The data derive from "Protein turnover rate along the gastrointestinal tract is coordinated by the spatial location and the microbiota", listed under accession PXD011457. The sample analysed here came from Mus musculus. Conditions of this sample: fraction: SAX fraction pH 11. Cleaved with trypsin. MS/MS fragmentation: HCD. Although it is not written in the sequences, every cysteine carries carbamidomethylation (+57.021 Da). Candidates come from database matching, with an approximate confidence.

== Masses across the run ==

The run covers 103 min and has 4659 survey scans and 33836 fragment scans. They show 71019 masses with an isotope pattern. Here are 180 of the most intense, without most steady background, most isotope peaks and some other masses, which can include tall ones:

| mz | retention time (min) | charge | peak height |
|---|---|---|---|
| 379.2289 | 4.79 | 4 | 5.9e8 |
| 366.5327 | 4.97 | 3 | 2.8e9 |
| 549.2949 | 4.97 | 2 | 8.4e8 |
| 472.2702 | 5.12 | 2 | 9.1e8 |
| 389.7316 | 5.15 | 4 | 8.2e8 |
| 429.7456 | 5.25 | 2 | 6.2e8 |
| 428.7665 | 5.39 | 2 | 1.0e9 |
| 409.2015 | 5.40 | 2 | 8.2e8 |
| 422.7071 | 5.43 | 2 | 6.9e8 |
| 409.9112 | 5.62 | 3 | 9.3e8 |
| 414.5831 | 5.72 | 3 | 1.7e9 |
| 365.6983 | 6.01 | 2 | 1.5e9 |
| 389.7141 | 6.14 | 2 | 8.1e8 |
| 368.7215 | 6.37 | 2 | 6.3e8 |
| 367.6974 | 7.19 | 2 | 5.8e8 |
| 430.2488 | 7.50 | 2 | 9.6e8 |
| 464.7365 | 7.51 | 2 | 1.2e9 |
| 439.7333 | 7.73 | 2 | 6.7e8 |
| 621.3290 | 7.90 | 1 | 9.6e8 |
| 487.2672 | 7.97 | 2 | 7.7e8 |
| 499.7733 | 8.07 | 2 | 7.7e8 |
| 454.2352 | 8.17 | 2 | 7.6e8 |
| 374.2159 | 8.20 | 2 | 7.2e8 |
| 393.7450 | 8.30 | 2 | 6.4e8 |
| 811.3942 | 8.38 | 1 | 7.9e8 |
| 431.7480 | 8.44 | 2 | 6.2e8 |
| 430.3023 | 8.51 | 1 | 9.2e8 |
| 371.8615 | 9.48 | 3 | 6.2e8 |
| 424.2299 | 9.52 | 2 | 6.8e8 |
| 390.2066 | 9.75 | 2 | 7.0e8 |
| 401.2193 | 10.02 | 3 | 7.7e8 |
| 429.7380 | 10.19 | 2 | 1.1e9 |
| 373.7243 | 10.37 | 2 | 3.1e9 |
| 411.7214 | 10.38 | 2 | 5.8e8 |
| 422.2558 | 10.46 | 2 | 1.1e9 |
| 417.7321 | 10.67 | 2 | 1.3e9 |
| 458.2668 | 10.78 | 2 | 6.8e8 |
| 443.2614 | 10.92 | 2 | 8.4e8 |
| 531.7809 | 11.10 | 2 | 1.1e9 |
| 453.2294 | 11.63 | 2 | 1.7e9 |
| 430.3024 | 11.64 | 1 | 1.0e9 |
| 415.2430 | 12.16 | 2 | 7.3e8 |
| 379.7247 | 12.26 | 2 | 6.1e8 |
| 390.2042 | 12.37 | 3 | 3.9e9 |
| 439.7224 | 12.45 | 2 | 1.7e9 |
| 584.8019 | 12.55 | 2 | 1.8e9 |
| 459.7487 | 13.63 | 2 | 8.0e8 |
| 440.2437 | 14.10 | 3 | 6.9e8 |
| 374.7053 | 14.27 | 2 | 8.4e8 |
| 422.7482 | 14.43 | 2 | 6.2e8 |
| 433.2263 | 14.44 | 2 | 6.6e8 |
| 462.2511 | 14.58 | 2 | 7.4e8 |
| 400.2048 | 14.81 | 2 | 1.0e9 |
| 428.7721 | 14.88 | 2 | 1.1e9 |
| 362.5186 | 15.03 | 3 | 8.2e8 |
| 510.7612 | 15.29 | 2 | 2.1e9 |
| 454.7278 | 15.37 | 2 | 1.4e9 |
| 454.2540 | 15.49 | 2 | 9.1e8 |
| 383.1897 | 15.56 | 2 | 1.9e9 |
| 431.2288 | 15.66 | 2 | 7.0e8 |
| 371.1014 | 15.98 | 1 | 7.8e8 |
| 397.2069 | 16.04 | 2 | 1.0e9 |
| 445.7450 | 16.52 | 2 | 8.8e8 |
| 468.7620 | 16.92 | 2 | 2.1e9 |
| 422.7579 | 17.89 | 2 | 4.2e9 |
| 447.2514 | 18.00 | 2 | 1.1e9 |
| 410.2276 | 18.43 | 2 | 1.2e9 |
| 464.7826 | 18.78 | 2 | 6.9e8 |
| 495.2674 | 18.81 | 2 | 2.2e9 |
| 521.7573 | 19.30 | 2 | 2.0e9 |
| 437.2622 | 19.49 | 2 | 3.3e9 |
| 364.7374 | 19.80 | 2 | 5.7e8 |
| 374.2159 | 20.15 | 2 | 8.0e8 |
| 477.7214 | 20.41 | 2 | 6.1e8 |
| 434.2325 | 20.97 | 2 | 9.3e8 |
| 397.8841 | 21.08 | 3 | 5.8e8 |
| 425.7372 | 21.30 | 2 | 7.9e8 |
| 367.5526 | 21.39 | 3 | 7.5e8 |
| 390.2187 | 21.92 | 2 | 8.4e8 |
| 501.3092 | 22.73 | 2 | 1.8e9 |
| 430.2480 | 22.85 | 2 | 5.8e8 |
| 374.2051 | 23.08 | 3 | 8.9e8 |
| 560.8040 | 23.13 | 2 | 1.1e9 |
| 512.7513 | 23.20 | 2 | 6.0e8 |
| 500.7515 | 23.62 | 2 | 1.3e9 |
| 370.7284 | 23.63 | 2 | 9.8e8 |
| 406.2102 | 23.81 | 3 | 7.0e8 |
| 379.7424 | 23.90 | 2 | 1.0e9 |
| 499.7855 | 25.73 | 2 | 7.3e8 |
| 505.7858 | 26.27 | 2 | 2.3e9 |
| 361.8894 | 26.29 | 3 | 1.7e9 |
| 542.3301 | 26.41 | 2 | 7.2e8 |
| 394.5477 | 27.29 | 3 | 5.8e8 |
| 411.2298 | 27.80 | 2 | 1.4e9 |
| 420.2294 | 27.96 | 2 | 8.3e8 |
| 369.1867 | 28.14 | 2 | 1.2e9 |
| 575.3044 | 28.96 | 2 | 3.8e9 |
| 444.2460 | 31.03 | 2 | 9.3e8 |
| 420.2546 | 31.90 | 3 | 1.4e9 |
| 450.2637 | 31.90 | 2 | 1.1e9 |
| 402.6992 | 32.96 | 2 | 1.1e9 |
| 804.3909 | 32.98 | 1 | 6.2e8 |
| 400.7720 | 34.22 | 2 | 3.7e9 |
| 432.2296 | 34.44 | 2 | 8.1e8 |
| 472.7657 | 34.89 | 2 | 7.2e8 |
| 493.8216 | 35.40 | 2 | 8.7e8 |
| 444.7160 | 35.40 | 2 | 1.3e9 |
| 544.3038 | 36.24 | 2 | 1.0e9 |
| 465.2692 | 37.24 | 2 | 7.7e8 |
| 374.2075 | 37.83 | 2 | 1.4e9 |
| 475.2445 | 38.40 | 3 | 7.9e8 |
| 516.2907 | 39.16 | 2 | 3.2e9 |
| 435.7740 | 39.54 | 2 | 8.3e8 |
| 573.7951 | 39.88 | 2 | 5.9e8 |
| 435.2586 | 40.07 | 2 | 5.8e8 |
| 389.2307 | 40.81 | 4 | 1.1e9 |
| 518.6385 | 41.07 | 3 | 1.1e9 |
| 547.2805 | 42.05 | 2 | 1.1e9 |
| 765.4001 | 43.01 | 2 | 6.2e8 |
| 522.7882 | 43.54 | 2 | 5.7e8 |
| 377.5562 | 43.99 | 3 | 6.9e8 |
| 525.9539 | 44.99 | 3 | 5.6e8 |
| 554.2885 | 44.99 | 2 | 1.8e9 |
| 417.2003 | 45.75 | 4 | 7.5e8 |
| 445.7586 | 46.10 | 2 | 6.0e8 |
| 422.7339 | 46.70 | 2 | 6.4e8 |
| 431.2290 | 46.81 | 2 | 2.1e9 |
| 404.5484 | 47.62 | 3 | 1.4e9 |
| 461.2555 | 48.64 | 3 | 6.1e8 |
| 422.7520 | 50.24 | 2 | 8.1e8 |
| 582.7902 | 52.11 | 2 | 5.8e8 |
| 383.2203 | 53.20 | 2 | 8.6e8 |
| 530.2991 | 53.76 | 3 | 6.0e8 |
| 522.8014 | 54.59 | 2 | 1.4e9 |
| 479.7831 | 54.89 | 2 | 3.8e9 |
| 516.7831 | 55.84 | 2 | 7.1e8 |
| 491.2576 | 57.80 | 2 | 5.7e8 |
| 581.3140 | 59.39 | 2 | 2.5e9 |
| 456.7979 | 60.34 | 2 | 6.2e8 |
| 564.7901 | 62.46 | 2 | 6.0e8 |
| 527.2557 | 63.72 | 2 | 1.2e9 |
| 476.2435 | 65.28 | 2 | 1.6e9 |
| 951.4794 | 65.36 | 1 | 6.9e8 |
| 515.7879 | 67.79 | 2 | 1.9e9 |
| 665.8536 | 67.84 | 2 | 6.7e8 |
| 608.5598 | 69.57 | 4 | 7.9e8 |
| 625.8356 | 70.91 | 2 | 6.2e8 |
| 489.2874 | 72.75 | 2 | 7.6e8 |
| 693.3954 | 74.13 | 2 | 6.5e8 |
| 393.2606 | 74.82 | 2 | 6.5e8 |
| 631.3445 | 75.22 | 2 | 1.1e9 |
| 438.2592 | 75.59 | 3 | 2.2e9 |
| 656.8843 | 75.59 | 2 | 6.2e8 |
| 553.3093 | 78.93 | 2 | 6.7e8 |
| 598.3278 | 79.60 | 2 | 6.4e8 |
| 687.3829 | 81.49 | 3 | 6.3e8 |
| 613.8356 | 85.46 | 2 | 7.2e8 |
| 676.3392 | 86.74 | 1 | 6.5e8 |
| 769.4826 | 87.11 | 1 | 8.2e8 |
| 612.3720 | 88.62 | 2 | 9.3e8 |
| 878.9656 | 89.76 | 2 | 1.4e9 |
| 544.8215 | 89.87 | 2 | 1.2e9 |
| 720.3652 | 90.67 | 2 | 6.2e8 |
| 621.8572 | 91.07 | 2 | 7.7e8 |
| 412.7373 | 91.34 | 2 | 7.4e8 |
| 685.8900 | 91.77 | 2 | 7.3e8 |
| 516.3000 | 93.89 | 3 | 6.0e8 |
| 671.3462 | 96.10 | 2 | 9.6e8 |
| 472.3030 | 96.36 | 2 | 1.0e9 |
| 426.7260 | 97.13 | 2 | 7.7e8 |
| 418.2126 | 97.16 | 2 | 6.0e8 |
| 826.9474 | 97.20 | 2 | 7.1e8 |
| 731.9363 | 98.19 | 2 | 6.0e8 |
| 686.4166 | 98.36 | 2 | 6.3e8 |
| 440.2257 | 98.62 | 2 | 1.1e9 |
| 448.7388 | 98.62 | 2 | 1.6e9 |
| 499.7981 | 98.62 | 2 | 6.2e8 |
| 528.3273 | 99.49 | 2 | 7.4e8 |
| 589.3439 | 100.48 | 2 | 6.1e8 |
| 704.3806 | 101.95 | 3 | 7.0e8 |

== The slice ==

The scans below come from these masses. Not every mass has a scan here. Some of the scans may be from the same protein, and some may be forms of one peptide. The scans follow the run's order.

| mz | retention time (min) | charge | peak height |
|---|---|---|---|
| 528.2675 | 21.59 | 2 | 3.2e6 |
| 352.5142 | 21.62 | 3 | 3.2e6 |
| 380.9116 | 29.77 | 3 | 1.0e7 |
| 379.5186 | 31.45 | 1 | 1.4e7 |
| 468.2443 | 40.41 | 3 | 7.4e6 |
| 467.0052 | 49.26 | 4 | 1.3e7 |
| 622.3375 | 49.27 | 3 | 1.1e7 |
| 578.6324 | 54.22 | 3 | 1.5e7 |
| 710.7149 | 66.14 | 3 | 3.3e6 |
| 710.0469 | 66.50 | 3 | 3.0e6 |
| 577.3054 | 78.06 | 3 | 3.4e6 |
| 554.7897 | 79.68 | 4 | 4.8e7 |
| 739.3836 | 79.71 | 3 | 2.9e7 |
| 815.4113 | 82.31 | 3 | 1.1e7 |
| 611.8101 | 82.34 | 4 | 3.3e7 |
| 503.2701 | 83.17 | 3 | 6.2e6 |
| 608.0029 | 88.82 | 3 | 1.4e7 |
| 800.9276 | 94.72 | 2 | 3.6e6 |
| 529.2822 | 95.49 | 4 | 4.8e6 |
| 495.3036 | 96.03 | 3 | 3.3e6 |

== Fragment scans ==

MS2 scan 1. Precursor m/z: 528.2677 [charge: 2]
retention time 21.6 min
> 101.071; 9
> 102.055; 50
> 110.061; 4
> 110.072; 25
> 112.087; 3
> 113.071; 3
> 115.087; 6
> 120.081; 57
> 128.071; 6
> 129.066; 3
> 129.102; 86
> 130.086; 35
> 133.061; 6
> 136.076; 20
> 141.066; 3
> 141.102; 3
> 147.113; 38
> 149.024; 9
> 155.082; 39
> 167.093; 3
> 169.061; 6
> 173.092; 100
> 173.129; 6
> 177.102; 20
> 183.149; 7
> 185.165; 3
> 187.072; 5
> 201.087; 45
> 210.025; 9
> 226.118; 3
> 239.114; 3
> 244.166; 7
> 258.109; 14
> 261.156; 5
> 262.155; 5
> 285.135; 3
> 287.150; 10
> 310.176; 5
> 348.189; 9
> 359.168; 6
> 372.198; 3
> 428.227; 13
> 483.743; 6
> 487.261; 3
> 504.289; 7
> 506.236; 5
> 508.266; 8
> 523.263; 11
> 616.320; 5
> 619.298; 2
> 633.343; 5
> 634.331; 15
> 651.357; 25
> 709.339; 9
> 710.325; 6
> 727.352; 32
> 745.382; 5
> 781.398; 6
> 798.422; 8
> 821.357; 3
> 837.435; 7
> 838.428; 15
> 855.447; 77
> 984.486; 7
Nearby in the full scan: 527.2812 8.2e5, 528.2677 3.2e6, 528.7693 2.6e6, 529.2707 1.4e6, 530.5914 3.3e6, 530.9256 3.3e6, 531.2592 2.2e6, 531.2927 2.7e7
First choice: AEGFFRSNK, firm
Assignments: 147.113 [y1]; 261.156 [y2]; 348.189 [y3]; 504.289 [y4]; 651.357 [y5]; 798.422 [y6]; 855.447 [y7]; 428.227 [y7^2]; 984.486 [y8]; 201.087 [b2]; 258.109 [b3]; 129.102 [y1-H2O]; 130.086 [y1-NH3]; 487.261 [y4-NH3]; 633.343 [y5-H2O]; 634.331 [y5-NH3]; 781.398 [y6-NH3]; 837.435 [y7-H2O]; 838.428 [y7-NH3]; 483.743 [y8-H2O^2]; 173.092 [a2]; 169.061 [int(EG-H2O)]; 187.072 [int(EG)]; 508.266 [int(GFFR)]; 102.055 [imm(E)]; 112.087 [imm(R-NH3)]; 120.081 [imm(F)]

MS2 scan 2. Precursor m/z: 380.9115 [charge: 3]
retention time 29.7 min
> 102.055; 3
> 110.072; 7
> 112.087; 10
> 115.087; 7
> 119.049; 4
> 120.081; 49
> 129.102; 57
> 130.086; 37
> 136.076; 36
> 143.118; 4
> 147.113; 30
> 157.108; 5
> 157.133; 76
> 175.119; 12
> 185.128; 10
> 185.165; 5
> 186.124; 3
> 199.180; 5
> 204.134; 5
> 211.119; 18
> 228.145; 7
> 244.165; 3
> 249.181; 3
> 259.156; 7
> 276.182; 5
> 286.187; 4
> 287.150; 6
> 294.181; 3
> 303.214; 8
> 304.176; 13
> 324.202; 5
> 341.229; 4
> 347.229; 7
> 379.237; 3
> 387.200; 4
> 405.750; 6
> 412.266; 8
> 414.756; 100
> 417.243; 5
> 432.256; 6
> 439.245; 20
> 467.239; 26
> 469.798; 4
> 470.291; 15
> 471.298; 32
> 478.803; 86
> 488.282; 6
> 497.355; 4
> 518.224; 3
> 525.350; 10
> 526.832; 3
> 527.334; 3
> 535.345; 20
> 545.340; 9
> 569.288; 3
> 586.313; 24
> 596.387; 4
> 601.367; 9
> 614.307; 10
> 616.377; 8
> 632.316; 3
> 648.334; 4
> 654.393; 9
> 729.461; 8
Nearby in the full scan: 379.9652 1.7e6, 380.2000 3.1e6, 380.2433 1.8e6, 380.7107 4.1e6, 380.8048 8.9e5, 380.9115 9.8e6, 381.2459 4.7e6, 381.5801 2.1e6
First choice: AIARLALERK, firm
Assignments: 147.113 [y1]; 303.214 [y2]; 432.256 [y3]; 545.340 [y4]; 616.377 [y5]; 729.461 [y6]; 478.803 [y8^2]; 535.345 [y9^2]; 185.128 [b2]; 412.266 [b4]; 525.350 [b5]; 596.387 [b6]; 129.102 [y1-H2O]; 130.086 [y1-NH3]; 286.187 [y2-NH3]; 527.334 [y4-H2O]; 469.798 [y8-H2O^2]; 470.291 [y8-NH3^2]; 526.832 [y9-NH3^2]; 157.133 [a2]; 497.355 [a5]; 341.229 [int(IAR)]; 102.055 [imm(E)]; 112.087 [imm(R-NH3)]

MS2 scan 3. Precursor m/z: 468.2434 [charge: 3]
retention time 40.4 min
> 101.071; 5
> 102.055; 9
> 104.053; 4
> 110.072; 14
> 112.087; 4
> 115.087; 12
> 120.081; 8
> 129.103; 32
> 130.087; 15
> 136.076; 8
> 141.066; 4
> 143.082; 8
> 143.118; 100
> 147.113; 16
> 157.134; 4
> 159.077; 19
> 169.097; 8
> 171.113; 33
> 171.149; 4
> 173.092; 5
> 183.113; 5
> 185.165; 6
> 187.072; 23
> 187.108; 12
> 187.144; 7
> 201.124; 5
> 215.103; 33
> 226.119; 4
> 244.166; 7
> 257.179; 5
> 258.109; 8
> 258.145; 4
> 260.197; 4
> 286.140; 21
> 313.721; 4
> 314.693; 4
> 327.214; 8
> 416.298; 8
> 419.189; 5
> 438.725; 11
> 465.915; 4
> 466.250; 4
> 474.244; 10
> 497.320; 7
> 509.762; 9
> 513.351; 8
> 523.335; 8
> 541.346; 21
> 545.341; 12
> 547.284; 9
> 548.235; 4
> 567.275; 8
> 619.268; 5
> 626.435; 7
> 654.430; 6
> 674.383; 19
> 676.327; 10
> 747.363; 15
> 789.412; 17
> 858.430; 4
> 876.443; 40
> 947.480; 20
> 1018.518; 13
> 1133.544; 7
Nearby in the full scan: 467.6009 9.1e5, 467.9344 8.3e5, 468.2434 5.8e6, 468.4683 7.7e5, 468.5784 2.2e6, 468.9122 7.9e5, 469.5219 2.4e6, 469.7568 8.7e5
First choice: AVVDAASDEERLK, firm
Assignments: 147.113 [y1]; 260.197 [y2]; 416.298 [y3]; 545.341 [y4]; 674.383 [y5]; 789.412 [y6]; 876.443 [y7]; 438.725 [y7^2]; 947.480 [y8]; 474.244 [y8^2]; 1018.518 [y9]; 509.762 [y9^2]; 1133.544 [y10]; 567.275 [y10^2]; 171.113 [b2]; 129.103 [y1-H2O]; 130.087 [y1-NH3]; 858.430 [y7-H2O]; 143.118 [a2]; 115.087 [int(AA-CO)]; 141.066 [int(AS-H2O)]; 143.082 [int(AA)]; 159.077 [int(AS)]; 187.072 [int(DA)]; 187.108 [int(VD-CO)]; 215.103 [int(VD)]; 258.109 [int(DAA)]; 286.140 [int(VDA)]; 102.055 [imm(E)]; 112.087 [imm(R-NH3)]
Likely also present: GIRLTIAEERDK (3+, m/z 467.60): 327.214 [b3]; 541.346 [b5]; 547.284 [y4]; 654.430 [b6]; 676.327 [y5]; 747.363 [y6]

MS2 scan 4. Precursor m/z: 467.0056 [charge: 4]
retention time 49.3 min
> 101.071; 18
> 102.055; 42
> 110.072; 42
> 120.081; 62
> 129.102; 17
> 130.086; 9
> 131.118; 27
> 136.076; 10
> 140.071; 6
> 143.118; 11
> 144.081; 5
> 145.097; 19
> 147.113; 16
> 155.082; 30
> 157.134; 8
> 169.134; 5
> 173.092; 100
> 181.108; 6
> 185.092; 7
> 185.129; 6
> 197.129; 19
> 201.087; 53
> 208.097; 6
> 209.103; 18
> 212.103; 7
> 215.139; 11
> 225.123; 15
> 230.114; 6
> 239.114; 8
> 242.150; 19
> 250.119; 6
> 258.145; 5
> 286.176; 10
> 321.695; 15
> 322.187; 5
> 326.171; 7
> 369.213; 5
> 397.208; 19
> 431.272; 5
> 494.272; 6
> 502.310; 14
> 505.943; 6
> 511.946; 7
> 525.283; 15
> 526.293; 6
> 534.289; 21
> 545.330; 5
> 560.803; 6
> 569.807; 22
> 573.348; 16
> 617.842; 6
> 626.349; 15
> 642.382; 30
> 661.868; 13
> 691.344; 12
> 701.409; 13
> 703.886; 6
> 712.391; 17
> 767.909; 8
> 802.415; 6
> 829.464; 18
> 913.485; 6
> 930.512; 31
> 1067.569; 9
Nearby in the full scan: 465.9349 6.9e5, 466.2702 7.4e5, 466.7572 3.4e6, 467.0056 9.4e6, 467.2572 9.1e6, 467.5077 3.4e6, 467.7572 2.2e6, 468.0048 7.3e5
First choice: AELQTALAHTQQAARQK, firm
Assignments: 147.113 [y1]; 431.272 [y3]; 502.310 [y4]; 573.348 [y5]; 701.409 [y6]; 829.464 [y7]; 930.512 [y8]; 1067.569 [y9]; 534.289 [y9^2]; 569.807 [y10^2]; 626.349 [y11^2]; 661.868 [y12^2]; 712.391 [y13^2]; 201.087 [b2]; 129.102 [y1-H2O]; 130.086 [y1-NH3]; 258.145 [y2-NH3]; 913.485 [y8-NH3]; 525.283 [y9-H2O^2]; 560.803 [y10-H2O^2]; 617.842 [y11-NH3^2]; 767.909 [y14-NH3^2]; 173.092 [a2]; 286.176 [a3]; 157.134 [int(AL-CO)]; 181.108 [int(AH-CO)]; 185.129 [int(AL)]; 209.103 [int(AH)]; 212.103 [int(QT-H2O)]; 230.114 [int(QT)]; 239.114 [int(HT)]; 242.150 [int(LQ)]; 322.187 [int(LAH)]; 101.071 [imm(Q)]; 102.055 [imm(E)]; 110.072 [imm(H)]

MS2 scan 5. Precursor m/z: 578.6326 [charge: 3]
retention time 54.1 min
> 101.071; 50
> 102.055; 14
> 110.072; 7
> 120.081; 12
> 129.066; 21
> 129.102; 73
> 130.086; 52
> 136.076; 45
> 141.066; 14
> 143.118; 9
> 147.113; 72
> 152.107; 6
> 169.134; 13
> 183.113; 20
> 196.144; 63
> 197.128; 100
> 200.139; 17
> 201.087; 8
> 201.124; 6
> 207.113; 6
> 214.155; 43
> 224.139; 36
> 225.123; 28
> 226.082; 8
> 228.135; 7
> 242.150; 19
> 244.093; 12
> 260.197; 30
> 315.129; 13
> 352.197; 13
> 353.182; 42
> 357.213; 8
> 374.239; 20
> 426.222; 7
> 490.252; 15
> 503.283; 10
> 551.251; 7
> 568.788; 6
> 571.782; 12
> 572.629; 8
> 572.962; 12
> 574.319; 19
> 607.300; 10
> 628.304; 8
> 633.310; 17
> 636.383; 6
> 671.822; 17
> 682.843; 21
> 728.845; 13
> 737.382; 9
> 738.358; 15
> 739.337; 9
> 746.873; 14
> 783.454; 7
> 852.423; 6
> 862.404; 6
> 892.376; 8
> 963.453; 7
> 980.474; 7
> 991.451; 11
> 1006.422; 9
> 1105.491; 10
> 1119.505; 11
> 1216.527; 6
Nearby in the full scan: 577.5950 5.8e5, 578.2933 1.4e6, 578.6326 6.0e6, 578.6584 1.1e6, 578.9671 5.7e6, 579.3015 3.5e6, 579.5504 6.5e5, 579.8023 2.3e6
First choice: QLQVERDQYAENLK, firm
Assignments: 147.113 [y1]; 260.197 [y2]; 374.239 [y3]; 503.283 [y4]; 574.319 [y5]; 737.382 [y6]; 980.474 [y8]; 568.788 [y9^2]; 633.310 [y10^2]; 682.843 [y11^2]; 746.873 [y12^2]; 242.150 [b2]; 129.102 [y1-H2O]; 130.086 [y1-NH3]; 357.213 [y3-NH3]; 738.358 [y12-NH3^2]; 224.139 [b2-H2O]; 225.123 [b2-NH3]; 352.197 [b3-H2O]; 353.182 [b3-NH3]; 852.423 [b7-NH3]; 426.222 [b7-H2O^2]; 490.252 [b8-H2O^2]; 571.782 [b9-H2O^2]; 607.300 [b10-H2O^2]; 671.822 [b11-H2O^2]; 728.845 [b12-H2O^2]; 101.071 [a1]; 214.155 [a2]; 572.629 [prec-H2O^3]; 572.962 [prec-NH3^3]; 200.139 [int(QV-CO)]; 201.087 [int(AE)]; 228.135 [int(QV)]; 244.093 [int(DQ)]; 315.129 [int(AEN)]; 102.055 [imm(E)]; 136.076 [imm(Y)]

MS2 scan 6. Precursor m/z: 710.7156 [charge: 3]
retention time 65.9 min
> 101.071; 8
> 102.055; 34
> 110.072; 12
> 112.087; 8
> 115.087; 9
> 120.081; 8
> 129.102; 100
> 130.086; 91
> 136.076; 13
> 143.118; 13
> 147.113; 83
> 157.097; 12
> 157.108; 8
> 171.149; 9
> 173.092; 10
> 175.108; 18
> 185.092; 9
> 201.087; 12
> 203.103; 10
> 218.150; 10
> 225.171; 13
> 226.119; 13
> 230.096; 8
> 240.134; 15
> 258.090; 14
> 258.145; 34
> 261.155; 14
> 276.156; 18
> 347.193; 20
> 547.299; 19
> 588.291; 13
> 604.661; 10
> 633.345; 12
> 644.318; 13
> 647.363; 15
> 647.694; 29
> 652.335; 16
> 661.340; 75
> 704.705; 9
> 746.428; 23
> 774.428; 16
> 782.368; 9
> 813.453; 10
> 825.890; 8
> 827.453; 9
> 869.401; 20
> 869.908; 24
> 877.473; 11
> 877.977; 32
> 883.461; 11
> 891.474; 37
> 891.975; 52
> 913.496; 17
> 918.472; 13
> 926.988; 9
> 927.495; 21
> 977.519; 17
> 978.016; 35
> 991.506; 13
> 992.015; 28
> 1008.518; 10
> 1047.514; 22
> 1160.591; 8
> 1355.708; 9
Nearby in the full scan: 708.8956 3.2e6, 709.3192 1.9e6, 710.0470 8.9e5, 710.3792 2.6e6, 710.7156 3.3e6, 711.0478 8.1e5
First choice: RIYNNIPANLRQQAEAEK picked at isotope +2, good
Assignments: 147.113 [y1]; 276.156 [y2]; 347.193 [y3]; 547.299 [b4]; 661.340 [b5]; 774.428 [b6]; 891.474 [b15^2]; 926.988 [b16^2]; 991.506 [b17^2]; 129.102 [y1-H2O]; 130.086 [y1-NH3]; 258.145 [y2-H2O]; 977.519 [y17-H2O^2]; 644.318 [b5-NH3]; 918.472 [b16-NH3^2]; 633.345 [a5]; 746.428 [a6]; 101.071 [imm(Q)]; 102.055 [imm(E)]; 112.087 [imm(R-NH3)]; 136.076 [imm(Y)]; 891.975 [b15^2 M+1]; 927.495 [b16^2 M+1]; 978.016 [y17-H2O^2 M+1]; 992.015 [b17^2 M+1]

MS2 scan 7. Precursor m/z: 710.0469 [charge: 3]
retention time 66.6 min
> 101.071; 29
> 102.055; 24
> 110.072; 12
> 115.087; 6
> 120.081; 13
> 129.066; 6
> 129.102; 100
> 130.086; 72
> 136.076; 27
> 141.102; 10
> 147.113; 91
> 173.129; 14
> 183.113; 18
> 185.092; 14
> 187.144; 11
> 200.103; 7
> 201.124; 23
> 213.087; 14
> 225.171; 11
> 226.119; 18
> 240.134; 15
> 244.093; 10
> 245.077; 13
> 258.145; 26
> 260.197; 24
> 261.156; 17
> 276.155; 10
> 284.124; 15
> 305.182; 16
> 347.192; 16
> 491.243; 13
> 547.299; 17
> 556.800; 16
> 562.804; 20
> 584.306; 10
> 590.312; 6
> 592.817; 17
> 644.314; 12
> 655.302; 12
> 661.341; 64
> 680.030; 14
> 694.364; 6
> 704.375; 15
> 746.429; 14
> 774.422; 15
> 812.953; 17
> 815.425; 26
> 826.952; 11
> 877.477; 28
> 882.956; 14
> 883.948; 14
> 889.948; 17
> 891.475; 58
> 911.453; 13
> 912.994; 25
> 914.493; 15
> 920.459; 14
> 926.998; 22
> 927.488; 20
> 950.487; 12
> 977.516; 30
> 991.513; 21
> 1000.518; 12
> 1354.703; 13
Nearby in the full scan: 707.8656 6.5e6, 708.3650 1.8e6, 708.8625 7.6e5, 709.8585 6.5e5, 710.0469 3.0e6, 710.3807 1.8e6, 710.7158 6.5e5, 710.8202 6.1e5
First choice: RIYNNIPANLRQQAEAEK, good
Assignments: 147.113 [y1]; 276.155 [y2]; 347.192 [y3]; 1354.703 [y12]; 547.299 [b4]; 661.341 [b5]; 774.422 [b6]; 826.952 [b14^2]; 891.475 [b15^2]; 926.998 [b16^2]; 991.513 [b17^2]; 129.102 [y1-H2O]; 130.086 [y1-NH3]; 258.145 [y2-H2O]; 977.516 [y17-H2O^2]; 644.314 [b5-NH3]; 882.956 [b15-NH3^2]; 746.429 [a6]; 704.375 [prec-NH3^3]; 200.103 [int(QA)]; 101.071 [imm(Q)]; 102.055 [imm(E)]; 136.076 [imm(Y)]

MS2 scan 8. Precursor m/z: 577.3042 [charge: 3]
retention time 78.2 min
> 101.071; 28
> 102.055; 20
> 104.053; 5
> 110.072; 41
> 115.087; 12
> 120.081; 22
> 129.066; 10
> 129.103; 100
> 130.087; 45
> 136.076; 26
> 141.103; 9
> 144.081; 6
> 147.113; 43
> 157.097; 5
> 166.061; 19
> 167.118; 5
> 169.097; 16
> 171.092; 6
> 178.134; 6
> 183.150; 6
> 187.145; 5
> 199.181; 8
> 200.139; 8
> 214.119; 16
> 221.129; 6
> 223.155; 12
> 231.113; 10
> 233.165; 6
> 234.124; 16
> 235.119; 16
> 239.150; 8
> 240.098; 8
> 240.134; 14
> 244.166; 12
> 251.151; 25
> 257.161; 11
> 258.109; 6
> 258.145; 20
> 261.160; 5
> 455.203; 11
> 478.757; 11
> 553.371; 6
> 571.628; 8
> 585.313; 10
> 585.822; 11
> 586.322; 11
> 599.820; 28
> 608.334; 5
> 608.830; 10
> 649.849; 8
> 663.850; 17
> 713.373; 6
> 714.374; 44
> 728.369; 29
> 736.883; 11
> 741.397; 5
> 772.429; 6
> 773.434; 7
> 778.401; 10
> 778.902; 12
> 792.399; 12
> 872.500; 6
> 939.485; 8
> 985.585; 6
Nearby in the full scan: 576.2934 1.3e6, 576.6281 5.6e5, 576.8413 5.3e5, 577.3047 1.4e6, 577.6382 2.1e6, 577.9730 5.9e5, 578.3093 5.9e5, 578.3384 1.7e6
First choice: [-17.0265]-QFRGLQSRIEQEQK, firm
Assignments: 147.113 [y1]; 585.313 [b5]; 713.373 [b6]; 478.757 [b8^2]; 599.820 [b10^2]; 663.850 [b11^2]; 728.369 [b12^2]; 792.399 [b13^2]; 129.103 [y1-H2O]; 130.087 [y1-NH3]; 257.161 [y2-H2O]; 258.145 [y2-NH3]; 455.203 [b4-NH3]; 939.485 [b8-NH3]; 231.113 [a2]; 571.628 [prec-NH3^3]; 101.071 [imm(Q)]; 102.055 [imm(E)]; 120.081 [imm(F)]

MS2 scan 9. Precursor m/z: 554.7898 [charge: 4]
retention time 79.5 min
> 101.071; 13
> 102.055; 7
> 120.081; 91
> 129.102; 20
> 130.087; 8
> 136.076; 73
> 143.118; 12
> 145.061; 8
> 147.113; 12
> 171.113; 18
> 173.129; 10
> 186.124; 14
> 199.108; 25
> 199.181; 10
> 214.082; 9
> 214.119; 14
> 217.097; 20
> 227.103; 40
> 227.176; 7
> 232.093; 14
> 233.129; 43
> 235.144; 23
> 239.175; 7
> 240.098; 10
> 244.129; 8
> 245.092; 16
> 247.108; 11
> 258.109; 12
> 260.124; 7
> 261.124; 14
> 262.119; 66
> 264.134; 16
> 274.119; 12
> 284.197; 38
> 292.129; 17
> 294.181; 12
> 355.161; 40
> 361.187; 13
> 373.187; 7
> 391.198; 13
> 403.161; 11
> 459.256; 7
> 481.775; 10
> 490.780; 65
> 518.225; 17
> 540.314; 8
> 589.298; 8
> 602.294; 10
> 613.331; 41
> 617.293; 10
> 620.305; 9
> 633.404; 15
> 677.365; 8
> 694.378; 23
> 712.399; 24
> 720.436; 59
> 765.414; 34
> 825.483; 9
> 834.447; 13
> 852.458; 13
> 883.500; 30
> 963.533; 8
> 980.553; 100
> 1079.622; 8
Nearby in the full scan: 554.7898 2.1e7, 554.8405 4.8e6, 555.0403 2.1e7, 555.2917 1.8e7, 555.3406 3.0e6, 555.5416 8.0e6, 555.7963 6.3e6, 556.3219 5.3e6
First choice: FNVSATPEQYVPYSTTRKK, firm
Assignments: 147.113 [y1]; 633.404 [y5]; 720.436 [y6]; 883.500 [y7]; 980.553 [y8]; 490.780 [y8^2]; 1079.622 [y9]; 540.314 [y9^2]; 262.119 [b2]; 361.187 [b3]; 620.305 [b6]; 129.102 [y1-H2O]; 130.087 [y1-NH3]; 963.533 [y8-NH3]; 481.775 [y8-H2O^2]; 613.331 [y10-NH3^2]; 677.365 [y11-NH3^2]; 245.092 [b2-NH3]; 602.294 [b6-H2O]; 171.113 [int(TP-CO)]; 186.124 [int(NV-CO)]; 199.108 [int(TP)]; 214.119 [int(NV)]; 227.103 [int(PE)]; 233.129 [int(PY-CO)]; 240.098 [int(EQ-H2O)]; 258.109 [int(EQ)]; 260.124 [int(SAT)]; 261.124 [int(PY)]; 264.134 [int(QY-CO)]; 292.129 [int(QY)]; 355.161 [int(PEQ)]; 391.198 [int(QYV)]; 518.225 [int(PEQY)]; 617.293 [int(PEQYV)]; 101.071 [imm(Q)]; 102.055 [imm(E)]; 120.081 [imm(F)]; 136.076 [imm(Y)]

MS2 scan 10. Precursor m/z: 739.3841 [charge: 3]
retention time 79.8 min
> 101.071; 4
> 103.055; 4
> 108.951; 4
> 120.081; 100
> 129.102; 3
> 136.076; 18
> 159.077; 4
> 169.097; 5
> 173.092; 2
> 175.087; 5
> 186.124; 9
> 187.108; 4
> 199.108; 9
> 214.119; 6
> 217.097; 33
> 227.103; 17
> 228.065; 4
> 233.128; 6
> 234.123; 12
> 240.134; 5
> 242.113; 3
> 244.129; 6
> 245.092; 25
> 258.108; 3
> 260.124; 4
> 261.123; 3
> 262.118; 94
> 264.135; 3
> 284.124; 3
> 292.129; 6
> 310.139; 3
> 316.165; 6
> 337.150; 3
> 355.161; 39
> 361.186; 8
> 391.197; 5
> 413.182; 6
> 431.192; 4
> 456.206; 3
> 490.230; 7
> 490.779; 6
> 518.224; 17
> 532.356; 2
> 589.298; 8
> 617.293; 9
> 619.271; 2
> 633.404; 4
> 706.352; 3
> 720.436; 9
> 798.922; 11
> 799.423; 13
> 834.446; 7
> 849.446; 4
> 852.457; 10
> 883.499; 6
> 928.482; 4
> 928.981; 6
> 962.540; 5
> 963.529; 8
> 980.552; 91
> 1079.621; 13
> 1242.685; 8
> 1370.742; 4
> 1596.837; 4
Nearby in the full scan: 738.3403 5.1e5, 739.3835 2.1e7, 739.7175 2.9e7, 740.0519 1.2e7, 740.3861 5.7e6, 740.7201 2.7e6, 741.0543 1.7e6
Same neutral mass as scan 9, at another charge and at about the same time. Recurring here: that scan's b2, b3, y5, y6, y7, y8, y8^2 and y9.
First choice: FNVSATPEQYVPYSTTRKK, firm
Assignments: 532.356 [y4]; 633.404 [y5]; 720.436 [y6]; 883.499 [y7]; 980.552 [y8]; 490.779 [y8^2]; 1079.621 [y9]; 1242.685 [y10]; 1370.742 [y11]; 1596.837 [y13]; 798.922 [y13^2]; 849.446 [y14^2]; 928.482 [y16^2]; 262.118 [b2]; 361.186 [b3]; 129.102 [y1-H2O]; 962.540 [y8-H2O]; 963.529 [y8-NH3]; 245.092 [b2-NH3]; 431.192 [b4-NH3]; 234.123 [a2]; 159.077 [int(SA)]; 169.097 [int(VS-H2O)]; 173.092 [int(AT)]; 186.124 [int(NV-CO)]; 187.108 [int(VS)]; 199.108 [int(TP)]; 214.119 [int(NV)]; 227.103 [int(PE)]; 233.128 [int(PY-CO)]; 242.113 [int(SAT-H2O)]; 258.108 [int(EQ)]; 260.124 [int(SAT)]; 261.123 [int(PY)]; 264.135 [int(QY-CO)]; 292.129 [int(QY)]; 337.150 [int(PEQ-H2O)]; 355.161 [int(PEQ)]; 391.197 [int(QYV)]; 456.206 [int(TPEQ)]; 518.224 [int(PEQY)]; 617.293 [int(PEQYV)]; 706.352 [int(PYSTTR)]; 101.071 [imm(Q)]; 120.081 [imm(F)]; 136.076 [imm(Y)]; 799.423 [y13^2 M+1]; 928.981 [y16^2 M+1]

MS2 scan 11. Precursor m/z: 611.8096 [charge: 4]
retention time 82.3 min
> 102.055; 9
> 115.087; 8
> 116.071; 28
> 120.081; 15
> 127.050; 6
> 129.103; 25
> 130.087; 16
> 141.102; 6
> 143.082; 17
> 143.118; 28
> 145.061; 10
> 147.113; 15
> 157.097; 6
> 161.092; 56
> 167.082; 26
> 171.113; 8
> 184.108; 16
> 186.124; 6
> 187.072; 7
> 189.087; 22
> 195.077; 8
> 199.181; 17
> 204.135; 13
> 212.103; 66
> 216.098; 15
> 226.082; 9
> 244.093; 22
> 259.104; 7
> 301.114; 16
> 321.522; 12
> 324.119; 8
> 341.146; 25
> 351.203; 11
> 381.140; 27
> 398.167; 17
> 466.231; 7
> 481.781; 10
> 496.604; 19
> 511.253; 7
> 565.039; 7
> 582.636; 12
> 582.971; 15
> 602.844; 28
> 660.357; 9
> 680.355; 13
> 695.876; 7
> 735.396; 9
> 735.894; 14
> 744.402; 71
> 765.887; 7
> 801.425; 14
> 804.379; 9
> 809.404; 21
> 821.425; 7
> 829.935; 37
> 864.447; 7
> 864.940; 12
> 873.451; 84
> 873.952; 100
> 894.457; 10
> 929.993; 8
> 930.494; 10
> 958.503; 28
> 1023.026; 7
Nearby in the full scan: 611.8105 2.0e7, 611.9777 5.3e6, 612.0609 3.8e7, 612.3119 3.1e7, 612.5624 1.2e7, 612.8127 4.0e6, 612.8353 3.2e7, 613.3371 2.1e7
First choice: TSPNEGLSGNPADLERREAVFGK, firm
Assignments: 147.113 [y1]; 204.135 [y2]; 351.203 [y3]; 481.781 [y8^2]; 321.522 [y8^3]; 602.844 [y10^2]; 660.357 [y11^2]; 695.876 [y12^2]; 744.402 [y13^2]; 496.604 [y13^3]; 801.425 [y14^2]; 829.935 [y15^2]; 873.451 [y16^2]; 582.636 [y16^3]; 929.993 [y17^2]; 958.503 [y18^2]; 1023.026 [y19^2]; 189.087 [b2]; 129.103 [y1-H2O]; 130.087 [y1-NH3]; 186.124 [y2-H2O]; 735.396 [y13-H2O^2]; 735.894 [y13-NH3^2]; 821.425 [y15-NH3^2]; 864.447 [y16-H2O^2]; 864.940 [y16-NH3^2]; 161.092 [a2]; 127.050 [int(SG-H2O)]; 143.118 [int(GL-CO)]; 145.061 [int(SG)]; 171.113 [int(GL)]; 184.108 [int(PN-CO)]; 187.072 [int(EG)]; 212.103 [int(PN)]; 216.098 [int(NE-CO)]; 226.082 [int(NE-H2O)]; 244.093 [int(NE)]; 259.104 [int(SGN)]; 301.114 [int(NEG)]; 341.146 [int(PNE)]; 398.167 [int(PNEG)]; 511.253 [int(PNEGL)]; 102.055 [imm(E)]; 120.081 [imm(F)]; 582.971 [y16^3 M+1]; 873.952 [y16^2 M+1]; 930.494 [y17^2 M+1]

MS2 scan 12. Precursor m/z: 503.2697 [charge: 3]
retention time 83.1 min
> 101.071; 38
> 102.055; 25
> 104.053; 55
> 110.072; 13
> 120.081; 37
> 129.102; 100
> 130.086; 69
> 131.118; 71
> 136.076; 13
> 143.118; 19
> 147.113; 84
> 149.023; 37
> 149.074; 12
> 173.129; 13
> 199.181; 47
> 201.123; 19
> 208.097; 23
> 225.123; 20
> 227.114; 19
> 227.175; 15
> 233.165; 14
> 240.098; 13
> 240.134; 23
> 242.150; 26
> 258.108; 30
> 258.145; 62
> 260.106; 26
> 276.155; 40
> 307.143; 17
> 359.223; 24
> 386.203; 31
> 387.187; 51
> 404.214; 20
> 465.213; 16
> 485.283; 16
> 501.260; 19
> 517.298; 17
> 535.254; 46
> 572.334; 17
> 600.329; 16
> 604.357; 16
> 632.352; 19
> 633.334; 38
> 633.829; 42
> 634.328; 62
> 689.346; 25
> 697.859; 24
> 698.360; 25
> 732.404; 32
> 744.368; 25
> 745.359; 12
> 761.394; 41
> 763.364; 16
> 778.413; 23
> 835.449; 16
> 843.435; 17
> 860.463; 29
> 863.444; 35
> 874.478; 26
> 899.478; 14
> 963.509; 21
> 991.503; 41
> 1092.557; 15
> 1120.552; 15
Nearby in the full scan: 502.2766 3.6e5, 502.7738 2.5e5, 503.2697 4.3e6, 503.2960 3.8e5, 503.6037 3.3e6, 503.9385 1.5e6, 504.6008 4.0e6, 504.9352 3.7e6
First choice: LQSRFLEVMQEK, firm
Assignments: 147.113 [y1]; 276.155 [y2]; 404.214 [y3]; 535.254 [y4]; 634.328 [y5]; 763.364 [y6]; 633.829 [y10^2]; 697.859 [y11^2]; 242.150 [b2]; 485.283 [b4]; 632.352 [b5]; 874.478 [b7]; 129.102 [y1-H2O]; 130.086 [y1-NH3]; 258.145 [y2-H2O]; 386.203 [y3-H2O]; 387.187 [y3-NH3]; 745.359 [y6-H2O]; 689.346 [y11-NH3^2]; 225.123 [b2-NH3]; 604.357 [a5]; 240.098 [int(QE-H2O)]; 258.108 [int(QE)]; 260.106 [int(MQ)]; 101.071 [imm(Q)]; 102.055 [imm(E)]; 104.053 [imm(M)]; 120.081 [imm(F)]; 698.360 [y11^2 M+1]

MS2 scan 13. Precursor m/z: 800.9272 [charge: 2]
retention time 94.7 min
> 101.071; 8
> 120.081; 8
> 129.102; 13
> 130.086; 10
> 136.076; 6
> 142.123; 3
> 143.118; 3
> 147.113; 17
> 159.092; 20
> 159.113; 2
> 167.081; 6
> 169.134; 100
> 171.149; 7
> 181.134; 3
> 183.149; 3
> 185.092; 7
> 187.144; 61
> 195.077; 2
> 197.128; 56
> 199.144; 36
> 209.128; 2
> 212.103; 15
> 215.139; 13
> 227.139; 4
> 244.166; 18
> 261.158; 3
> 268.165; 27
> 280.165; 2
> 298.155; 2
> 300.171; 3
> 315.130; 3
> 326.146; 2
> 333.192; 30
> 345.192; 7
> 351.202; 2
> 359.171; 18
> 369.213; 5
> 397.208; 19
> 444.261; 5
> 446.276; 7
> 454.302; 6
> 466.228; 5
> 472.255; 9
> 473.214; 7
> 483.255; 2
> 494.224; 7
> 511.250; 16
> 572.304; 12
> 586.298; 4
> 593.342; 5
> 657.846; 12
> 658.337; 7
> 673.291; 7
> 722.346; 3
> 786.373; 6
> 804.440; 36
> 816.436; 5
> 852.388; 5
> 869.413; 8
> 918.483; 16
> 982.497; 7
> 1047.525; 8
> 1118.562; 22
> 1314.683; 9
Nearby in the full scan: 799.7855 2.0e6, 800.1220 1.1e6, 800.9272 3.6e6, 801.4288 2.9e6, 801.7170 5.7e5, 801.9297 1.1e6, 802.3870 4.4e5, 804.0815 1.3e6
First choice: unassigned

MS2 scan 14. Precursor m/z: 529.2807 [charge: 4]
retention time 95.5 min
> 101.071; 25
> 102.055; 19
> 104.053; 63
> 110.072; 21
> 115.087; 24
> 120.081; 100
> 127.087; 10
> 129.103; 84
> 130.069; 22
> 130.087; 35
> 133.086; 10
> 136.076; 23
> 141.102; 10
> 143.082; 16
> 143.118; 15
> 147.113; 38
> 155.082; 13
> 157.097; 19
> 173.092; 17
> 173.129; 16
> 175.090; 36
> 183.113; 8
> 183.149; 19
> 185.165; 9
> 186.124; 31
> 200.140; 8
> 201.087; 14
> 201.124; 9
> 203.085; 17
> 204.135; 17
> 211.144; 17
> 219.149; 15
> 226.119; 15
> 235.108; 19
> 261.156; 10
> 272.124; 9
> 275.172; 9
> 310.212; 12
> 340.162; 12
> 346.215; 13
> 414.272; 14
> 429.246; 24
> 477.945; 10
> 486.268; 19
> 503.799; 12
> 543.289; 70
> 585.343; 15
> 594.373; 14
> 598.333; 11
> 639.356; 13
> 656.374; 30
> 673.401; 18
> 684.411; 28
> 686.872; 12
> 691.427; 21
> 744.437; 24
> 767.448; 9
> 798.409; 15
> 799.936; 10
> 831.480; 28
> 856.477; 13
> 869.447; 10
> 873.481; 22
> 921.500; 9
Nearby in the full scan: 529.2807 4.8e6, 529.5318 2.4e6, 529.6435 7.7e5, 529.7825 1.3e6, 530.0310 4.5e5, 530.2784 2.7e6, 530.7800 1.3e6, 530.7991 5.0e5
First choice: MAAELARQELQEAQERLK, good
Assignments: 147.113 [y1]; 673.401 [y5]; 744.437 [y6]; 873.481 [y7]; 799.936 [y13^2]; 856.477 [y14^2]; 203.085 [b2]; 129.103 [y1-H2O]; 130.087 [y1-NH3]; 200.140 [y3-NH3^2]; 656.374 [y5-NH3]; 175.090 [a2]; 272.124 [int(AAE)]; 101.071 [imm(Q)]; 102.055 [imm(E)]; 104.053 [imm(M)]

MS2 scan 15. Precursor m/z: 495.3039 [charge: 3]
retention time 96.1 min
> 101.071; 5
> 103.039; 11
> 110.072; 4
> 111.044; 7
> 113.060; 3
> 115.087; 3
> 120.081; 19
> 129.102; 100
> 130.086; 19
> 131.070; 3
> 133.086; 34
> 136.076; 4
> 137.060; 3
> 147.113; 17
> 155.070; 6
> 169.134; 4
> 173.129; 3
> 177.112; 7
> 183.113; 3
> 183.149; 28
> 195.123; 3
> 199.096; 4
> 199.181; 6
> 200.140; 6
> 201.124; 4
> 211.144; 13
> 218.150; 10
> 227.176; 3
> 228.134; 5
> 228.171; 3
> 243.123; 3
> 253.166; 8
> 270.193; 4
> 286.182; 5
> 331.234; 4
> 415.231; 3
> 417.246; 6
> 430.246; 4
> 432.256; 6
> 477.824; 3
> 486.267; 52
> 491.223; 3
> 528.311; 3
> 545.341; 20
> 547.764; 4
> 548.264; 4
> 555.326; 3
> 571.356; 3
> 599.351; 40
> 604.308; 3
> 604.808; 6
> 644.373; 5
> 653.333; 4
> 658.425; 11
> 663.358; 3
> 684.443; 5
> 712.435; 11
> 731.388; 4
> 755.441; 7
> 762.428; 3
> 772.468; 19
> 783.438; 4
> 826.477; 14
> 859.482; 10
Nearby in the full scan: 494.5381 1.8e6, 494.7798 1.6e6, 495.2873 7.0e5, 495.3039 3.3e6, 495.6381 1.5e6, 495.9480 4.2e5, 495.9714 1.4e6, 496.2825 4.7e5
First choice: LRTDLLNIIREK, firm
Assignments: 147.113 [y1]; 432.256 [y3]; 545.341 [y4]; 658.425 [y5]; 772.468 [y6]; 270.193 [b2]; 486.267 [b4]; 599.351 [b5]; 712.435 [b6]; 826.477 [b7]; 129.102 [y1-H2O]; 130.086 [y1-NH3]; 415.231 [y3-NH3]; 528.311 [y4-NH3]; 755.441 [y6-NH3]; 253.166 [b2-NH3]; 571.356 [a5]; 684.443 [a6]

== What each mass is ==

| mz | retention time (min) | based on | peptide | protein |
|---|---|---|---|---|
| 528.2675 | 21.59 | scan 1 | AEGFFRSNK | Usp47 |
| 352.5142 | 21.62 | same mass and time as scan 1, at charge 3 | AEGFFRSNK | Usp47 |
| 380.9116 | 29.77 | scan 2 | AIARLALERK | Clpx |
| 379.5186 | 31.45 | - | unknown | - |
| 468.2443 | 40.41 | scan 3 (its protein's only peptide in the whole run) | AVVDAASDEERLK | Hpf1 (rests on one peptide) |
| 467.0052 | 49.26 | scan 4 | AELQTALAHTQQAARQK | Golga2 |
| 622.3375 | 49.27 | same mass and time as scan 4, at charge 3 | AELQTALAHTQQAARQK | Golga2 |
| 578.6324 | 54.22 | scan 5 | QLQVERDQYAENLK | Golga2 |
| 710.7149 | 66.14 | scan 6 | RIYNNIPANLRQQAEAEK picked at isotope +2 | Clpx |
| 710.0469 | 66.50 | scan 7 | RIYNNIPANLRQQAEAEK | Clpx |
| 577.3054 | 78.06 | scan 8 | [-17.0265]-QFRGLQSRIEQEQK | Atp2b1 (or a close relative) |
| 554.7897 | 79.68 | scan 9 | FNVSATPEQYVPYSTTRKK | Ndufa12 |
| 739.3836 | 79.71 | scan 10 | FNVSATPEQYVPYSTTRKK | Ndufa12 |
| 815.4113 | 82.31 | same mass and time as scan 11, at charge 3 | TSPNEGLSGNPADLERREAVFGK | Atp2b1 |
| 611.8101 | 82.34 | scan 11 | TSPNEGLSGNPADLERREAVFGK | Atp2b1 |
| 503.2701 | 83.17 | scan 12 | LQSRFLEVMQEK | Golga2 |
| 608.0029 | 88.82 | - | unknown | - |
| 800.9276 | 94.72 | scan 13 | unknown | - |
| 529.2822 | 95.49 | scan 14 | MAAELARQELQEAQERLK | Golga2 |
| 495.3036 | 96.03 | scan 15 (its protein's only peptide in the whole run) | LRTDLLNIIREK | Terf2 (rests on one peptide) |

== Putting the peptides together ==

- Scans 2, 6 and 7: 2 peptides of ATP-dependent clpX-like chaperone, mitochondrial (Clpx, Q9JHS4). These scans cover residues 201-218 and 550-559 of its 634 residues.
- Scans 4, 5, 12 and 14: 4 peptides of Golgin subfamily A member 2 (Golga2, Q921M4). These scans cover residues 231-247, 388-401, 666-683 and 805-816 of its 999 residues.
- Scans 8 and 11: 2 peptides of Plasma membrane calcium-transporting ATPase 1 (Atp2b1, G5E829). These scans cover residues 65-87 and 180-193 of its 1220 residues. 1 of the peptides could also come from a close relative.